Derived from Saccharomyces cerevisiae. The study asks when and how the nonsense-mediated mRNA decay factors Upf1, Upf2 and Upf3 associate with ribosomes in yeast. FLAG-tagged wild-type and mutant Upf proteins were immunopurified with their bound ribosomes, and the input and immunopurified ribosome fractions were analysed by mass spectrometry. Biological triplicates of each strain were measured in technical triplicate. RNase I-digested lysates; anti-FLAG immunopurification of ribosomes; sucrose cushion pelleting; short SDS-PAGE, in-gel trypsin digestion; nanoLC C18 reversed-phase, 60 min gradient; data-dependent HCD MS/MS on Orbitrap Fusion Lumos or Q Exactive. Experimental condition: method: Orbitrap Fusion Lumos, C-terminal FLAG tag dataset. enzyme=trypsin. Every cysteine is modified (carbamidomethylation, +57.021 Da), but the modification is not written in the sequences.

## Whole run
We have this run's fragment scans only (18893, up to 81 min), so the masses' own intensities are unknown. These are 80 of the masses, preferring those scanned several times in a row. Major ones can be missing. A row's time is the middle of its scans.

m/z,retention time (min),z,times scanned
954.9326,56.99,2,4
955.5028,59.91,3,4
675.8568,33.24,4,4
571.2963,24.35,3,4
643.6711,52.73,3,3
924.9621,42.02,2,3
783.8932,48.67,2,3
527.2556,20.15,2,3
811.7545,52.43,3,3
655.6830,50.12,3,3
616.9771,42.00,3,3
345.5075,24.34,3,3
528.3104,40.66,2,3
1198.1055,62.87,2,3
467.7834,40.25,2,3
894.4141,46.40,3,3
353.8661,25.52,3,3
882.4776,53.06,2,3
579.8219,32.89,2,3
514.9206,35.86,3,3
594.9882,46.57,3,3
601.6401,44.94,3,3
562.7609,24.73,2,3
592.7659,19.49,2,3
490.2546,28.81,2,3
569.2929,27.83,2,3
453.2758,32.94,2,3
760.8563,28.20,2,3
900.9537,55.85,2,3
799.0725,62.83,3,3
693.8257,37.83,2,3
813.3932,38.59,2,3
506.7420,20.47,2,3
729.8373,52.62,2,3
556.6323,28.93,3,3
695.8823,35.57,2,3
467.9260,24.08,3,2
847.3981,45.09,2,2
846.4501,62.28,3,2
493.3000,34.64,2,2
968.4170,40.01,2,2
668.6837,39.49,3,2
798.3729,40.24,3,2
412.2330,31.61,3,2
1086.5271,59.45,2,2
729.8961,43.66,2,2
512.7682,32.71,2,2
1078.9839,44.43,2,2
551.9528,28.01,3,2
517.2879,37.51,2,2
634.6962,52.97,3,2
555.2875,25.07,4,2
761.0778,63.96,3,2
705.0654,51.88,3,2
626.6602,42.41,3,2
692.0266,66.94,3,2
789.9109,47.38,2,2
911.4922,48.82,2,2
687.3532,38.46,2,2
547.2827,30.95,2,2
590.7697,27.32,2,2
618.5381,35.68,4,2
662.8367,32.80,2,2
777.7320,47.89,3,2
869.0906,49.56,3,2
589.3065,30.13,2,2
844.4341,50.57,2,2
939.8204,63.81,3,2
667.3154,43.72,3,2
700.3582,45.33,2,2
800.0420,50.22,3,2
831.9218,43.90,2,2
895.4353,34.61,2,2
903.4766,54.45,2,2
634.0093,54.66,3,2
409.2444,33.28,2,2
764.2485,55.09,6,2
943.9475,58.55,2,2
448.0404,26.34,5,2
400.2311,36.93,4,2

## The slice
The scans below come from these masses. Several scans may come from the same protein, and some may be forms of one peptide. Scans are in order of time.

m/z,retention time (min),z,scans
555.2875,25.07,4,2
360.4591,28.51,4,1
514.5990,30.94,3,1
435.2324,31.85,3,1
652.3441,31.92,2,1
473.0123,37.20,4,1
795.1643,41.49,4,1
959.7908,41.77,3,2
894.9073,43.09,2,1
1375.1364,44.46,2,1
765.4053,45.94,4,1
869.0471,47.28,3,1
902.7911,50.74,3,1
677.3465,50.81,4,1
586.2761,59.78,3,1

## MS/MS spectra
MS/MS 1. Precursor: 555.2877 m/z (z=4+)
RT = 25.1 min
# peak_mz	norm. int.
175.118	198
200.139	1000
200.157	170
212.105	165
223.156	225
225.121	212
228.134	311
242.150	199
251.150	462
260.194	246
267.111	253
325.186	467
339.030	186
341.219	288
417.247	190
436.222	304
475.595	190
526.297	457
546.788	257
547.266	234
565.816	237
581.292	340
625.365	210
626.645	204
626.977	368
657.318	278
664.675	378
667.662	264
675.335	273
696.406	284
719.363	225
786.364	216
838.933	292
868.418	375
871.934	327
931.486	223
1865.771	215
Candidate: NLLHSDDTKHM(ox)LTAVHELK [probable, 90%]
From: Pentafunctional AROM polypeptide (ARO1, P08566)
Peak labels:
260.194 y_2
526.297 y_4
625.365 y_5
696.406 y_6
626.645 y_16^3
228.134 b_2
341.219 b_3
581.292 b_10^2
200.139 a_2
626.977 y_16^3 M+1

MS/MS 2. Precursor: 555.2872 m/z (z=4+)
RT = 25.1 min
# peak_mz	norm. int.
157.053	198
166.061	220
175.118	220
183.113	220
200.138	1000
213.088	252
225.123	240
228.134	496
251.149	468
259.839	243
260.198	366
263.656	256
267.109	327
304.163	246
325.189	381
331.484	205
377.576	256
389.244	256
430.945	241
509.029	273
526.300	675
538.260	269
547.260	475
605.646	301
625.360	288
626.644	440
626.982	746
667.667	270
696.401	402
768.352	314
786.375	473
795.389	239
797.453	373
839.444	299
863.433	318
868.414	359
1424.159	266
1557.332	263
The same precursor as scan 1 and at about the same time. Shared peaks include that scan's b_2, y_2, y_4, y_5, y_6 and y_16^3.
Candidate: NLLHSDDTKHM(ox)LTAVHELK [probable, 90%]
From: Pentafunctional AROM polypeptide (ARO1, P08566)
Peak labels:
260.198 y_2
389.244 y_3
526.300 y_4
263.656 y_4^2
625.360 y_5
696.401 y_6
797.453 y_7
626.644 y_16^3
228.134 b_2
200.138 a_2
626.982 y_16^3 M+1

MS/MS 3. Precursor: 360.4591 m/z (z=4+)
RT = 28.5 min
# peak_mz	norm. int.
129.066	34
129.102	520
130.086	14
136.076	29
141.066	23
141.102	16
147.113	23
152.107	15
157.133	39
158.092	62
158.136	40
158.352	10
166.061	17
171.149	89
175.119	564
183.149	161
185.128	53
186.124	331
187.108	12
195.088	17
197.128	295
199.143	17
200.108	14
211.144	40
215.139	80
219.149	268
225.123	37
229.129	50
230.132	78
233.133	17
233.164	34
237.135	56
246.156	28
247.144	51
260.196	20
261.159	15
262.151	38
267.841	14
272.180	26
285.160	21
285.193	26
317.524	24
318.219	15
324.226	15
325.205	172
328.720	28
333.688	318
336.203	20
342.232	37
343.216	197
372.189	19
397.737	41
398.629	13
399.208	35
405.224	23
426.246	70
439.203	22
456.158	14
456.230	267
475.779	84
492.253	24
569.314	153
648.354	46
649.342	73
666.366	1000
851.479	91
Candidate: ELFVVGKPIGHSR [secure, 99%]
From: Pentafunctional AROM polypeptide (ARO1, P08566)
Peak labels:
175.119 y_1
262.151 y_2
399.208 y_3
200.108 y_3^2
456.230 y_4
569.314 y_5
285.160 y_5^2
666.366 y_6
333.688 y_6^2
397.737 y_7^2
851.479 y_8
426.246 y_8^2
475.779 y_9^2
317.524 y_9^3
158.092 y_1-NH3
439.203 y_4-NH3
648.354 y_6-H2O
649.342 y_6-NH3
225.123 b_2-H2O
372.189 b_3-H2O
215.139 a_2
171.149 internal-VV-CO
183.149 internal-PI-CO
186.124 internal-GK
195.088 internal-GH
199.143 internal-VV
211.144 internal-PI
219.149 internal-FV-CO
233.164 internal-LF-CO
247.144 internal-FV
261.159 internal-LF
285.193 internal-VGK
405.224 internal-PIGH
492.253 internal-PIGHS

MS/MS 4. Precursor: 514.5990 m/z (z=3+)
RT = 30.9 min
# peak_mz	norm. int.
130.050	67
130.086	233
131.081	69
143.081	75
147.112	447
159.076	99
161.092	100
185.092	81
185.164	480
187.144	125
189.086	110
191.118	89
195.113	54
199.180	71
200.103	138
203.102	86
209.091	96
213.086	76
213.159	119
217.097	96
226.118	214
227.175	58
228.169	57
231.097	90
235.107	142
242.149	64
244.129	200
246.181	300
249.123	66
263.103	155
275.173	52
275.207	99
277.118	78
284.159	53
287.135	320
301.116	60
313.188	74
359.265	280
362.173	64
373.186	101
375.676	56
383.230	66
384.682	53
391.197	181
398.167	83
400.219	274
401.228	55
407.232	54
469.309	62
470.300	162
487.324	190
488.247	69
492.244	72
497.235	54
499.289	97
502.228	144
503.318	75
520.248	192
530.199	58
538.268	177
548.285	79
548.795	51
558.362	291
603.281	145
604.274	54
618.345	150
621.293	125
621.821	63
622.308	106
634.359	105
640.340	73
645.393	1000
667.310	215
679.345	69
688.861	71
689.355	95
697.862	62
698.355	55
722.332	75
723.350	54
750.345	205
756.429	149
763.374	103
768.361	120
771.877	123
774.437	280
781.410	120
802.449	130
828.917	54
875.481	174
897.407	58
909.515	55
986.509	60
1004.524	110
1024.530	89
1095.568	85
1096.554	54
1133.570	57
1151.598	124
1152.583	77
Candidate: FDKFETESAQLVK [secure, 99%]
From: Pentafunctional AROM polypeptide (ARO1, P08566)
Peak labels:
147.112 y_1
246.181 y_2
359.265 y_3
487.324 y_4
558.362 y_5
645.393 y_6
774.437 y_7
875.481 y_8
1004.524 y_9
1151.598 y_10
697.862 y_12^2
263.103 b_2
391.197 b_3
538.268 b_4
667.310 b_5
768.361 b_6
384.682 b_6^2
897.407 b_7
130.086 y_1-NH3
228.169 y_2-H2O
470.300 y_4-NH3
756.429 y_7-H2O
986.509 y_9-H2O
1133.570 y_10-H2O
688.861 y_12-H2O^2
689.355 y_12-NH3^2
373.186 b_3-H2O
750.345 b_6-H2O
375.676 b_6-H2O^2
235.107 a_2
131.081 internal-SA-CO
159.076 internal-SA
185.164 internal-LV-CO
200.103 internal-AQ
203.102 internal-ET-CO
213.086 internal-ET-H2O
213.159 internal-LV
231.097 internal-ET
242.149 internal-QL
244.129 internal-DK
249.123 internal-FE-CO
277.118 internal-FE
287.135 internal-SAQ
313.188 internal-AQL
400.219 internal-SAQL

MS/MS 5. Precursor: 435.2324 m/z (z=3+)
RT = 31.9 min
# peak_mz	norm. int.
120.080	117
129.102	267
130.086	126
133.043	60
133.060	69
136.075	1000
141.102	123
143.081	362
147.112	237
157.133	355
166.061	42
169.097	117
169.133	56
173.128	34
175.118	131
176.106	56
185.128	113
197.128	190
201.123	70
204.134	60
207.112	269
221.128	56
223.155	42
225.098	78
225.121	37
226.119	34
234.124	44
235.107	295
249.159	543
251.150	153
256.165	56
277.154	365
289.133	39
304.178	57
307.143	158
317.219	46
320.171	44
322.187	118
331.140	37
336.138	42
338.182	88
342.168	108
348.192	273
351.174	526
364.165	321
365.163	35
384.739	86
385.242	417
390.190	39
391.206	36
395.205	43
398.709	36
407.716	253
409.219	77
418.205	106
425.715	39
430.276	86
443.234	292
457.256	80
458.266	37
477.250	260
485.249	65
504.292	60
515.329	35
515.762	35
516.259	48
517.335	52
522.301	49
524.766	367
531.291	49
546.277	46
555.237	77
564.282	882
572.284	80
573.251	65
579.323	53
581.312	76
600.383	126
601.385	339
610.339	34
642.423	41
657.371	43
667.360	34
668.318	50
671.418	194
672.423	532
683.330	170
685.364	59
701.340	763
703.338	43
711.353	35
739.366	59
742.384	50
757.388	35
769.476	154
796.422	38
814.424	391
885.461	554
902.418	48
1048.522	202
Candidate: AALYALHSLGCK [secure, 99%]
From: Pentafunctional AROM polypeptide (ARO1, P08566)
Peak labels:
147.112 y_1
307.143 y_2
364.165 y_3
477.250 y_4
564.282 y_5
701.340 y_6
351.174 y_6^2
814.424 y_7
407.716 y_7^2
885.461 y_8
443.234 y_8^2
1048.522 y_9
524.766 y_9^2
581.312 y_10^2
143.081 b_2
256.165 b_3
129.102 y_1-H2O
130.086 y_1-NH3
289.133 y_2-H2O
683.330 y_6-H2O
342.168 y_6-H2O^2
398.709 y_7-H2O^2
515.762 y_9-H2O^2
157.133 internal-AL-CO
173.128 internal-SL-CO
185.128 internal-AL
201.123 internal-SL
207.112 internal-YA-CO
223.155 internal-LH-CO
225.098 internal-HS
235.107 internal-YA
249.159 internal-LY-CO
251.150 internal-LH
277.154 internal-LY
320.171 internal-LHS-H2O
322.187 internal-ALH
338.182 internal-LHS
348.192 internal-ALY
395.205 internal-HSLG
409.219 internal-ALHS
485.249 internal-YALH
133.043 imm. C(cam)
136.075 imm. Y

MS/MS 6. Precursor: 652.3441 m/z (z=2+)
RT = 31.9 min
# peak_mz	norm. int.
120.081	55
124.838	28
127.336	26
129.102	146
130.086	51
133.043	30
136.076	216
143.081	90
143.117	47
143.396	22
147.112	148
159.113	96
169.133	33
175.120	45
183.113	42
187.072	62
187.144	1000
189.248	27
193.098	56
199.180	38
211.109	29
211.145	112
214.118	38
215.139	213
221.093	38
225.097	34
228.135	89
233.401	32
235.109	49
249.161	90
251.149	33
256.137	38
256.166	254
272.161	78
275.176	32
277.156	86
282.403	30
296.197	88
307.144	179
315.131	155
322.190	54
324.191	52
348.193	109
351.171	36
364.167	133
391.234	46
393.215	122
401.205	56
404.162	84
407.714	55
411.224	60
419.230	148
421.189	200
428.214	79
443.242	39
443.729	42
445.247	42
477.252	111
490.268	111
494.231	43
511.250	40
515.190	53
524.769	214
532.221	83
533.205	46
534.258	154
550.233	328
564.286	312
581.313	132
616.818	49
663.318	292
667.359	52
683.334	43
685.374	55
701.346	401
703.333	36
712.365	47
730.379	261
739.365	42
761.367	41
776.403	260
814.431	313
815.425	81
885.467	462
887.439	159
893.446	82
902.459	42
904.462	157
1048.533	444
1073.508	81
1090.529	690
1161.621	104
Same neutral mass as scan 5, at another charge and at about the same time. The peaks in common include scan 5's y_6^2, y_7, y_7^2, y_8, y_8^2, y_9, y_9^2 and y_10^2.
Candidate: AALYALHSLGCK [secure, 99%]
From: Pentafunctional AROM polypeptide (ARO1, P08566)
Peak labels:
147.112 y_1
307.144 y_2
364.167 y_3
477.252 y_4
564.286 y_5
701.346 y_6
351.171 y_6^2
814.431 y_7
407.714 y_7^2
885.467 y_8
443.242 y_8^2
1048.533 y_9
524.769 y_9^2
1161.621 y_10
581.313 y_10^2
616.818 y_11^2
143.081 b_2
256.166 b_3
419.230 b_4
490.268 b_5
129.102 y_1-H2O
130.086 y_1-NH3
683.334 y_6-H2O
391.234 a_4
322.190 internal-ALH
348.193 internal-ALY
133.043 imm. C(cam)
136.076 imm. Y

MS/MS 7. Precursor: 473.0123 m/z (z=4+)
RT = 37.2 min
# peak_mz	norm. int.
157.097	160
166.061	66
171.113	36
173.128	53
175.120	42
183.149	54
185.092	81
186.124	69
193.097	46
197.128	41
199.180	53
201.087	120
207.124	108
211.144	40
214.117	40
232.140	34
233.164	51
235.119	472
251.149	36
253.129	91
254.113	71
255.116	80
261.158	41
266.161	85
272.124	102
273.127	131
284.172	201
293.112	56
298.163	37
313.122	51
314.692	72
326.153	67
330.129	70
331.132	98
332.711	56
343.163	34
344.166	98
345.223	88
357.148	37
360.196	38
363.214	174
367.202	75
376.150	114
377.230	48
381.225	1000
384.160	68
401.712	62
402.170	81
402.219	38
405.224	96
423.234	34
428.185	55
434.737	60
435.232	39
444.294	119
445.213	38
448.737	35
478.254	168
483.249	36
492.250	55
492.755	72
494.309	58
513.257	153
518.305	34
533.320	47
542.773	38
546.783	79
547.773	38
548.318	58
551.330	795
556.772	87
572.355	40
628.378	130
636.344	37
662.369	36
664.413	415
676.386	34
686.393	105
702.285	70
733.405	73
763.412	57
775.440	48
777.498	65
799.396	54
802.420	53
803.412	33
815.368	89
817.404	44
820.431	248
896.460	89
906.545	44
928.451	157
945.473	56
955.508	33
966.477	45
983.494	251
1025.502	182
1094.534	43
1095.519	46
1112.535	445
Candidate: SPILHNTGYEILGLPHK [secure, 99%]
From: Pentafunctional AROM polypeptide (ARO1, P08566)
Peak labels:
284.172 y_2
381.225 y_3
494.309 y_4
551.330 y_5
664.413 y_6
332.711 y_6^2
777.498 y_7
906.545 y_8
185.092 b_2
548.318 b_5
763.412 b_7
820.431 b_8
983.494 b_9
492.250 b_9^2
1112.535 b_10
556.772 b_10^2
266.161 y_2-H2O
363.214 y_3-H2O
802.420 b_8-H2O
803.412 b_8-NH3
401.712 b_8-H2O^2
483.249 b_9-H2O^2
1094.534 b_10-H2O
1095.519 b_10-NH3
157.097 a_2
171.113 internal-LG
183.149 internal-PI-CO
207.124 internal-PH-CO
211.144 internal-PI
235.119 internal-PH
251.149 internal-LH
293.112 internal-YE
405.224 internal-GLPH

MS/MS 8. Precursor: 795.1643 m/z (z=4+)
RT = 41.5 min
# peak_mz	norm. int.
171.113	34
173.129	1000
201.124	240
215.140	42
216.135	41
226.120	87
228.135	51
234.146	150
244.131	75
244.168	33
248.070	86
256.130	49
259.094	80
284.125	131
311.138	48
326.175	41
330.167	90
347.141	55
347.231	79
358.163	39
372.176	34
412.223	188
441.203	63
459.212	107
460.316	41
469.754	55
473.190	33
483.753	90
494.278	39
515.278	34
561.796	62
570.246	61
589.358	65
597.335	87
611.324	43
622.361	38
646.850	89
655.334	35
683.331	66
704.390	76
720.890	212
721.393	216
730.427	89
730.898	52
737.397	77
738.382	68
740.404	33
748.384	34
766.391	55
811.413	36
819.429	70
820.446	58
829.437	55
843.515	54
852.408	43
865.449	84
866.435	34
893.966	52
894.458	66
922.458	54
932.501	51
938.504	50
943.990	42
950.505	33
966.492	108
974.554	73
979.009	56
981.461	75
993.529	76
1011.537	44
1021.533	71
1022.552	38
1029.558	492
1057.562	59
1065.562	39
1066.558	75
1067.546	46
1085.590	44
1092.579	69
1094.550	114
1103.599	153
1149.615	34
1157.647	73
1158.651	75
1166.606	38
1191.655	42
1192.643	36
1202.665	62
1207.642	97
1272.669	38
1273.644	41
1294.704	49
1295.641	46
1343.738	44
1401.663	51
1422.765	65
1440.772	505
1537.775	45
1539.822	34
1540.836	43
Candidate: SIEEIKEHVGVAVSCVPADKPLDDELLSK [secure, 99%]
From: Pentafunctional AROM polypeptide (ARO1, P08566)
Peak labels:
234.146 y_2
347.231 y_3
460.316 y_4
589.358 y_5
704.390 y_6
819.429 y_7
932.501 y_8
1029.558 y_9
515.278 y_9^2
1157.647 y_10
1272.669 y_11
1440.772 y_13
720.890 y_13^2
1539.822 y_14
893.966 y_16^2
979.009 y_18^2
201.124 b_2
330.167 b_3
459.212 b_4
829.437 b_7
966.492 b_8
483.753 b_8^2
1065.562 b_9
561.796 b_10^2
611.324 b_11^2
646.850 b_12^2
216.135 y_2-H2O
1011.537 y_9-H2O
1422.765 y_13-H2O
1166.606 y_22-NH3^2
441.203 b_4-H2O
811.413 b_7-H2O
730.898 b_14-H2O^2
1066.558 b_20-NH3^2
173.129 a_2
938.504 a_8
171.113 internal-VA
228.135 internal-GVA
244.131 internal-DK
248.070 internal-SC
259.094 internal-EE
284.125 internal-PAD
326.175 internal-PLD
347.141 internal-VSC
358.163 internal-DEL
372.176 internal-IEE
412.223 internal-PADK
473.190 internal-LDDE
494.278 internal-KEHV
570.246 internal-PLDDE
622.361 internal-PADKPL
683.331 internal-PLDDEL
721.393 y_13^2 M+1
1158.651 y_10 M+1
1540.836 y_14 M+1

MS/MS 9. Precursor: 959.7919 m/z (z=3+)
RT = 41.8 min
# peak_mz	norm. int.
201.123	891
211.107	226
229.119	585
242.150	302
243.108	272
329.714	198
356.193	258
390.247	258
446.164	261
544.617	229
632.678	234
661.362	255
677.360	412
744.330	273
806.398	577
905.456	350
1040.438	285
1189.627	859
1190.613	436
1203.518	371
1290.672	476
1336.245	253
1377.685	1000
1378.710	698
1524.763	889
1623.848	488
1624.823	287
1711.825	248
Candidate: EVIQNYGDDGYVFSTGGGIVESAESRK [probable, 90%]
From: Pentafunctional AROM polypeptide (ARO1, P08566)
Peak labels:
390.247 y_3
677.360 y_6
806.398 y_7
905.456 y_8
1189.627 y_12
1290.672 y_13
1377.685 y_14
1524.763 y_15
1623.848 y_16
229.119 b_2
211.107 b_2-H2O
201.123 a_2
242.150 internal-IQ
243.108 internal-QN
356.193 internal-IQN

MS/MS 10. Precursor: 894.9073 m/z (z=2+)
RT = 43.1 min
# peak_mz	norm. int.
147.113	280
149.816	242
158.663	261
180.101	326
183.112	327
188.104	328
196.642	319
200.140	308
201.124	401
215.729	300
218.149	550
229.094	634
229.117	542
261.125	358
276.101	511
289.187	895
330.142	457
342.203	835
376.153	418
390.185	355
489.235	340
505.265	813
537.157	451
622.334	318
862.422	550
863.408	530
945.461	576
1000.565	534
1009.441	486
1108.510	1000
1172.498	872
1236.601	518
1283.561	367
Candidate: LDIM(ox)QYM(ox)DELTDAAK [secure, 99%]
From: Pentafunctional AROM polypeptide (ARO1, P08566)
Peak labels:
147.113 y_1
218.149 y_2
289.187 y_3
505.265 y_5
862.422 y_8
1009.441 y_9
1172.498 y_10
229.117 b_2
342.203 b_3
489.235 b_4
200.140 y_2-H2O
1108.510 y_10-CH4SO
1283.561 y_11-NH3
201.124 a_2
261.125 internal-IM(ox)
276.101 internal-M(ox)Q
376.153 internal-DIM(ox)

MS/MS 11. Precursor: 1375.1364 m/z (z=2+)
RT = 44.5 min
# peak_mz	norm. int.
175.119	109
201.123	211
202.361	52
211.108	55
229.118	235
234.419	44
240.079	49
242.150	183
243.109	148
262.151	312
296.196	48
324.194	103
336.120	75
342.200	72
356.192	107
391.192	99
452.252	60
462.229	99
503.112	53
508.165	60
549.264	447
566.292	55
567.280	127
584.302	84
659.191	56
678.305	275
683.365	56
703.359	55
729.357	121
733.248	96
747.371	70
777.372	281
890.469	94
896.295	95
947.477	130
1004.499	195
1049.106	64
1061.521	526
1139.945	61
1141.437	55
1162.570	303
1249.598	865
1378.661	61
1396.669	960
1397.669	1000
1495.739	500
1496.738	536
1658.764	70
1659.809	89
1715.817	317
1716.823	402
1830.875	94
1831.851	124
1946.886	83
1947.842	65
Against scan 9, this peptide measures about 128.10 Da lighter. Shared peaks include that scan's b_2. Shifted by that mass: that scan's y_3 to 262.151 (y_2 here), y_6 to 549.264 (y_5 here), y_7 to 678.305 (y_6 here), y_8 to 777.372 (y_7 here), y_12 to 1061.521 (y_11 here).
Candidate: EVIQNYGDDGYVFSTGGGIVESAESR [secure, 99%]
From: Pentafunctional AROM polypeptide (ARO1, P08566)
Peak labels:
175.119 y_1
262.151 y_2
391.192 y_3
462.229 y_4
549.264 y_5
678.305 y_6
777.372 y_7
947.477 y_9
1004.499 y_10
1061.521 y_11
1162.570 y_12
1249.598 y_13
1396.669 y_14
1495.739 y_15
1715.817 y_17
229.118 b_2
342.200 b_3
584.302 b_5
747.371 b_6
1378.661 y_14-H2O
211.108 b_2-H2O
324.194 b_3-H2O
452.252 b_4-H2O
566.292 b_5-H2O
567.280 b_5-NH3
729.357 b_6-H2O
201.123 a_2
242.150 internal-IQ
243.109 internal-QN
336.120 internal-YGD
356.192 internal-IQN
1397.669 y_14 M+1
1496.738 y_15 M+1
1716.823 y_17 M+1

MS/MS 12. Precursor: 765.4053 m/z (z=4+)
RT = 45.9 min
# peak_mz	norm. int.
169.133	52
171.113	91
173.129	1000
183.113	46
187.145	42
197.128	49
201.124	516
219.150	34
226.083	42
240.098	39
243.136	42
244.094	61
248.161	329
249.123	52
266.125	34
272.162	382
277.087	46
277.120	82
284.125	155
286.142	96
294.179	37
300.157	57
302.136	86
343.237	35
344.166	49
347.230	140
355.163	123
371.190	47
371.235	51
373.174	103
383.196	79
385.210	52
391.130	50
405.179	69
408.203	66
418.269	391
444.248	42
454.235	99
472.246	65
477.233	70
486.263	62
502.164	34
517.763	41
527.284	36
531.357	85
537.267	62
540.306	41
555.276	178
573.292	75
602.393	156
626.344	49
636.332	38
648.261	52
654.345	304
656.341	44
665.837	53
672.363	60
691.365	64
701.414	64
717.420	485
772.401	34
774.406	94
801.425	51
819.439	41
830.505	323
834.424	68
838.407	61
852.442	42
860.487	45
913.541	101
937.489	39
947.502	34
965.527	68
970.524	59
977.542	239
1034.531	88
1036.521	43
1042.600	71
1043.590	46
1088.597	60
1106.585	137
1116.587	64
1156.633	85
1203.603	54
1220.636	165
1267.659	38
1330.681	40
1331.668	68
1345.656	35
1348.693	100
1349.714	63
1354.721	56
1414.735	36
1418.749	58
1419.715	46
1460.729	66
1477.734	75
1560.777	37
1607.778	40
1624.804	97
Candidate: GAHAAFVPTLLEAAYKPSVTPVM(ox)TISQDK [probable, 90%]
From: Pentafunctional AROM polypeptide (ARO1, P08566)
Peak labels:
477.233 y_4
691.365 y_6
838.407 y_7
937.489 y_8
1034.531 y_9
517.763 y_9^2
1418.749 y_13
266.125 b_3
408.203 b_5
555.276 b_6
654.345 b_7
852.442 b_9
965.527 b_10
1349.714 b_14
373.174 y_3-NH3
573.292 y_5-NH3
774.406 y_7-CH4SO
970.524 y_9-CH4SO
537.267 b_6-H2O
636.332 b_7-H2O
834.424 b_9-H2O
947.502 b_10-H2O
860.487 b_17-H2O^2
626.344 a_7

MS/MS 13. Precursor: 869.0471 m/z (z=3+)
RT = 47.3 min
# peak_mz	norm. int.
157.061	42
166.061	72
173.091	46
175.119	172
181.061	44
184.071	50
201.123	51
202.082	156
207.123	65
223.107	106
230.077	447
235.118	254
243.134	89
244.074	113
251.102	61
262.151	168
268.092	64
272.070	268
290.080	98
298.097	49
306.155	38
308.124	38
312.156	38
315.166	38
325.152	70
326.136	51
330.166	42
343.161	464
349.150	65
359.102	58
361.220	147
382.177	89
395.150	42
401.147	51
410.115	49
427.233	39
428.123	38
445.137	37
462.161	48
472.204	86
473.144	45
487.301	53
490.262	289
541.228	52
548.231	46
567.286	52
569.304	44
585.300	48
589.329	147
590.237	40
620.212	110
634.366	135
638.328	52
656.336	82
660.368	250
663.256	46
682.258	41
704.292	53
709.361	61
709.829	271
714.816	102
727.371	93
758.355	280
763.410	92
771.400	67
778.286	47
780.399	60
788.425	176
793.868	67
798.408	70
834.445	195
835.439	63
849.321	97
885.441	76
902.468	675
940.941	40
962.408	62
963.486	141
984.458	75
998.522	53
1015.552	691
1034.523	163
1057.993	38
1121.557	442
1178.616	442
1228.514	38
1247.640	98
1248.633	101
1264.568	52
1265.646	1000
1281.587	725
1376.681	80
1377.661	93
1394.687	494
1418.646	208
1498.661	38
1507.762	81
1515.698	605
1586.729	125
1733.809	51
Candidate: ECSNFSFFAPHCSAEAEFQALR [secure, 99%]
From: Pentafunctional AROM polypeptide (ARO1, P08566)
Peak labels:
175.119 y_1
487.301 y_4
634.366 y_5
763.410 y_6
834.445 y_7
963.486 y_8
1034.523 y_9
1121.557 y_10
1281.587 y_11
1418.646 y_12
709.829 y_12^2
1515.698 y_13
758.355 y_13^2
1586.729 y_14
793.868 y_14^2
1733.809 y_15
940.941 y_16^2
984.458 y_17^2
1057.993 y_18^2
290.080 b_2
1264.568 y_11-NH3
1498.661 y_13-NH3
272.070 b_2-H2O
359.102 b_3-H2O
473.144 b_4-H2O
620.212 b_5-H2O
306.155 internal-APH
349.150 internal-SNF
382.177 internal-FSF
395.150 internal-PHC
682.258 internal-PHCSAE
Another precursor seems to contribute: NDLESYLNQAVEVSR, 2+, precursor 868.93. Ions: b_2 230.077, y_2 262.151, b_3 343.161, y_3 361.220, b_4 472.204, y_4 490.262, y_5 589.329, y_6 660.368, y_7 788.425, y_8 902.468, y_9 1015.552, y_10 1178.616, y_11 1265.646, y_12 1394.687

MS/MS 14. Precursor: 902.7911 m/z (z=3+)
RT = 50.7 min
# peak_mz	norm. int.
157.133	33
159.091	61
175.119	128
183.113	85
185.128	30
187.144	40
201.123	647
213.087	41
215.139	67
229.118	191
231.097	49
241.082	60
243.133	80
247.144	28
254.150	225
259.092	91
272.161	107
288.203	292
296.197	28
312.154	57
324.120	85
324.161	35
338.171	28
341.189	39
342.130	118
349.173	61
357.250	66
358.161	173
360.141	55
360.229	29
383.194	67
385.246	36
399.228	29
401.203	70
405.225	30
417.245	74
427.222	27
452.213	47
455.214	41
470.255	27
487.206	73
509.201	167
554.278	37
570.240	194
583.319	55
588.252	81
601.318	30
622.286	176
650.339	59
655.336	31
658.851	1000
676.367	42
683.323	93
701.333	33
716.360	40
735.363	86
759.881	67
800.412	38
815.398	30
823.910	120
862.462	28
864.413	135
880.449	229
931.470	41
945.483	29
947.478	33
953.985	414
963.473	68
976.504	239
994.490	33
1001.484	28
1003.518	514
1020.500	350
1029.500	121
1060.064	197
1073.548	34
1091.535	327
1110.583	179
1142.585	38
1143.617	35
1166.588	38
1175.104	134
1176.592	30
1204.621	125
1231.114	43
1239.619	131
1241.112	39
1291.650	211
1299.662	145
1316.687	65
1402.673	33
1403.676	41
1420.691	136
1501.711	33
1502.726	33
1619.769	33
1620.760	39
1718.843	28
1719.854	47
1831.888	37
Candidate: DIEETIVFLQSDPSRPAYVEEIR [secure, 99%]
From: Pentafunctional AROM polypeptide (ARO1, P08566)
Peak labels:
175.119 y_1
288.203 y_2
417.245 y_3
976.504 y_8
1316.687 y_11
658.851 y_11^2
716.360 y_12^2
759.881 y_13^2
823.910 y_14^2
880.449 y_15^2
953.985 y_16^2
1003.518 y_17^2
1060.064 y_18^2
1110.583 y_19^2
1175.104 y_20^2
1239.619 y_21^2
229.118 b_2
358.161 b_3
487.206 b_4
588.252 b_5
701.333 b_6
800.412 b_7
947.478 b_8
601.318 y_10-H2O^2
1299.662 y_11-NH3
650.339 y_11-NH3^2
1501.711 y_13-NH3
815.398 y_14-NH3^2
945.483 y_16-NH3^2
1166.588 y_20-NH3^2
1231.114 y_21-NH3^2
570.240 b_5-H2O
683.323 b_6-H2O
201.123 a_2
187.144 internal-TI-CO
213.087 internal-DP
215.139 internal-TI
231.097 internal-ET
241.082 internal-EE-H2O
243.133 internal-IE
247.144 internal-VF
259.092 internal-EE
342.130 internal-EET-H2O
360.141 internal-EET
360.229 internal-IVF
1502.726 y_13-NH3 M+1

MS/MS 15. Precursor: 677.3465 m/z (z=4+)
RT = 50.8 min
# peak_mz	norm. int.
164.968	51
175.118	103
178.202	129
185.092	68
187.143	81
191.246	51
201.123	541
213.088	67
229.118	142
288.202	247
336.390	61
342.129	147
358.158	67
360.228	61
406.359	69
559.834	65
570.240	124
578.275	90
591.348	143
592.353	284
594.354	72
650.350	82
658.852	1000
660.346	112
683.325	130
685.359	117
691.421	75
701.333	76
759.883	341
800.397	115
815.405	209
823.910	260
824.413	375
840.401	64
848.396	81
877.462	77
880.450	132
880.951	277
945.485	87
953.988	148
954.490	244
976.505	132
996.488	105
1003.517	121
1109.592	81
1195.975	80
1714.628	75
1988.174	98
The same neutral mass as scan 14, in a different charge state and at about the same time. The peaks in common include that scan's y_2, y_8, y_11^2, y_13^2, y_14^2, y_15^2, y_16^2 and y_17^2.
Candidate: DIEETIVFLQSDPSRPAYVEEIR [secure, 99%]
From: Pentafunctional AROM polypeptide (ARO1, P08566)
Peak labels:
175.118 y_1
288.202 y_2
976.505 y_8
658.852 y_11^2
759.883 y_13^2
823.910 y_14^2
880.450 y_15^2
953.988 y_16^2
1003.517 y_17^2
229.118 b_2
358.158 b_3
701.333 b_6
800.397 b_7
815.405 y_14-NH3^2
570.240 b_5-H2O
683.325 b_6-H2O
201.123 a_2
185.092 internal-PS
213.088 internal-DP
360.228 internal-IVF
824.413 y_14^2 M+1
880.951 y_15^2 M+1
954.490 y_16^2 M+1

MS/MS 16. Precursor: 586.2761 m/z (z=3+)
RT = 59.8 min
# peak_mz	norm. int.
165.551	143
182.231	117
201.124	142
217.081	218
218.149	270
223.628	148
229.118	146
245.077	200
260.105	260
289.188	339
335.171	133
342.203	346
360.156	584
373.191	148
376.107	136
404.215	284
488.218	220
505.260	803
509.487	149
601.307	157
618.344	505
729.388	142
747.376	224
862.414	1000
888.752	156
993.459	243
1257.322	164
Compared with scan 10, this peptide measures about 31.99 Da lighter. Recurring here: scan 10's b_2, b_3, y_2, y_3, y_5 and y_8.
Candidate: LDIMQYMDELTDAAK [secure, 99%]
From: Pentafunctional AROM polypeptide (ARO1, P08566)
Peak labels:
218.149 y_2
289.188 y_3
404.215 y_4
505.260 y_5
618.344 y_6
747.376 y_7
862.414 y_8
993.459 y_9
229.118 b_2
342.203 b_3
601.307 b_5
729.388 y_7-H2O
201.124 a_2
217.081 internal-TD
245.077 internal-DE
260.105 internal-MQ
360.156 internal-DIM
373.191 internal-IMQ
488.218 internal-DIMQ

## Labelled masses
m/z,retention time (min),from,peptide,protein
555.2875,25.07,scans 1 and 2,NLLHSDDTKHM(ox)LTAVHELK,ARO1
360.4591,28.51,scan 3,ELFVVGKPIGHSR,ARO1
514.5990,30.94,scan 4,FDKFETESAQLVK,ARO1
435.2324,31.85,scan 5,AALYALHSLGCK,ARO1
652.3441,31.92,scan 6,AALYALHSLGCK,ARO1
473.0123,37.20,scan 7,SPILHNTGYEILGLPHK,ARO1
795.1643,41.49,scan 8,SIEEIKEHVGVAVSCVPADKPLDDELLSK,ARO1
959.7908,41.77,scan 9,EVIQNYGDDGYVFSTGGGIVESAESRK,ARO1
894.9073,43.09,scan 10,LDIM(ox)QYM(ox)DELTDAAK,ARO1
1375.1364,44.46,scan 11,EVIQNYGDDGYVFSTGGGIVESAESR,ARO1
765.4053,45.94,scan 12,GAHAAFVPTLLEAAYKPSVTPVM(ox)TISQDK,ARO1
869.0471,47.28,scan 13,ECSNFSFFAPHCSAEAEFQALR,ARO1
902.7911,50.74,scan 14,DIEETIVFLQSDPSRPAYVEEIR,ARO1
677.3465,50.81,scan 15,DIEETIVFLQSDPSRPAYVEEIR,ARO1
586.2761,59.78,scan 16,LDIMQYMDELTDAAK,ARO1

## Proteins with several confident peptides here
- Scans 1, 2, 3, 4, 5, 6, 7, 8, 9, 10, 11, 12, 13, 14, 15 and 16: 12 peptides of Pentafunctional AROM polypeptide (ARO1, P08566). These scans cover residues 446-464, 954-980, 998-1020, 1032-1053, 1308-1350, 1371-1385, 1440-1451, 1484-1512 and 1520-1548 of its 1588 residues.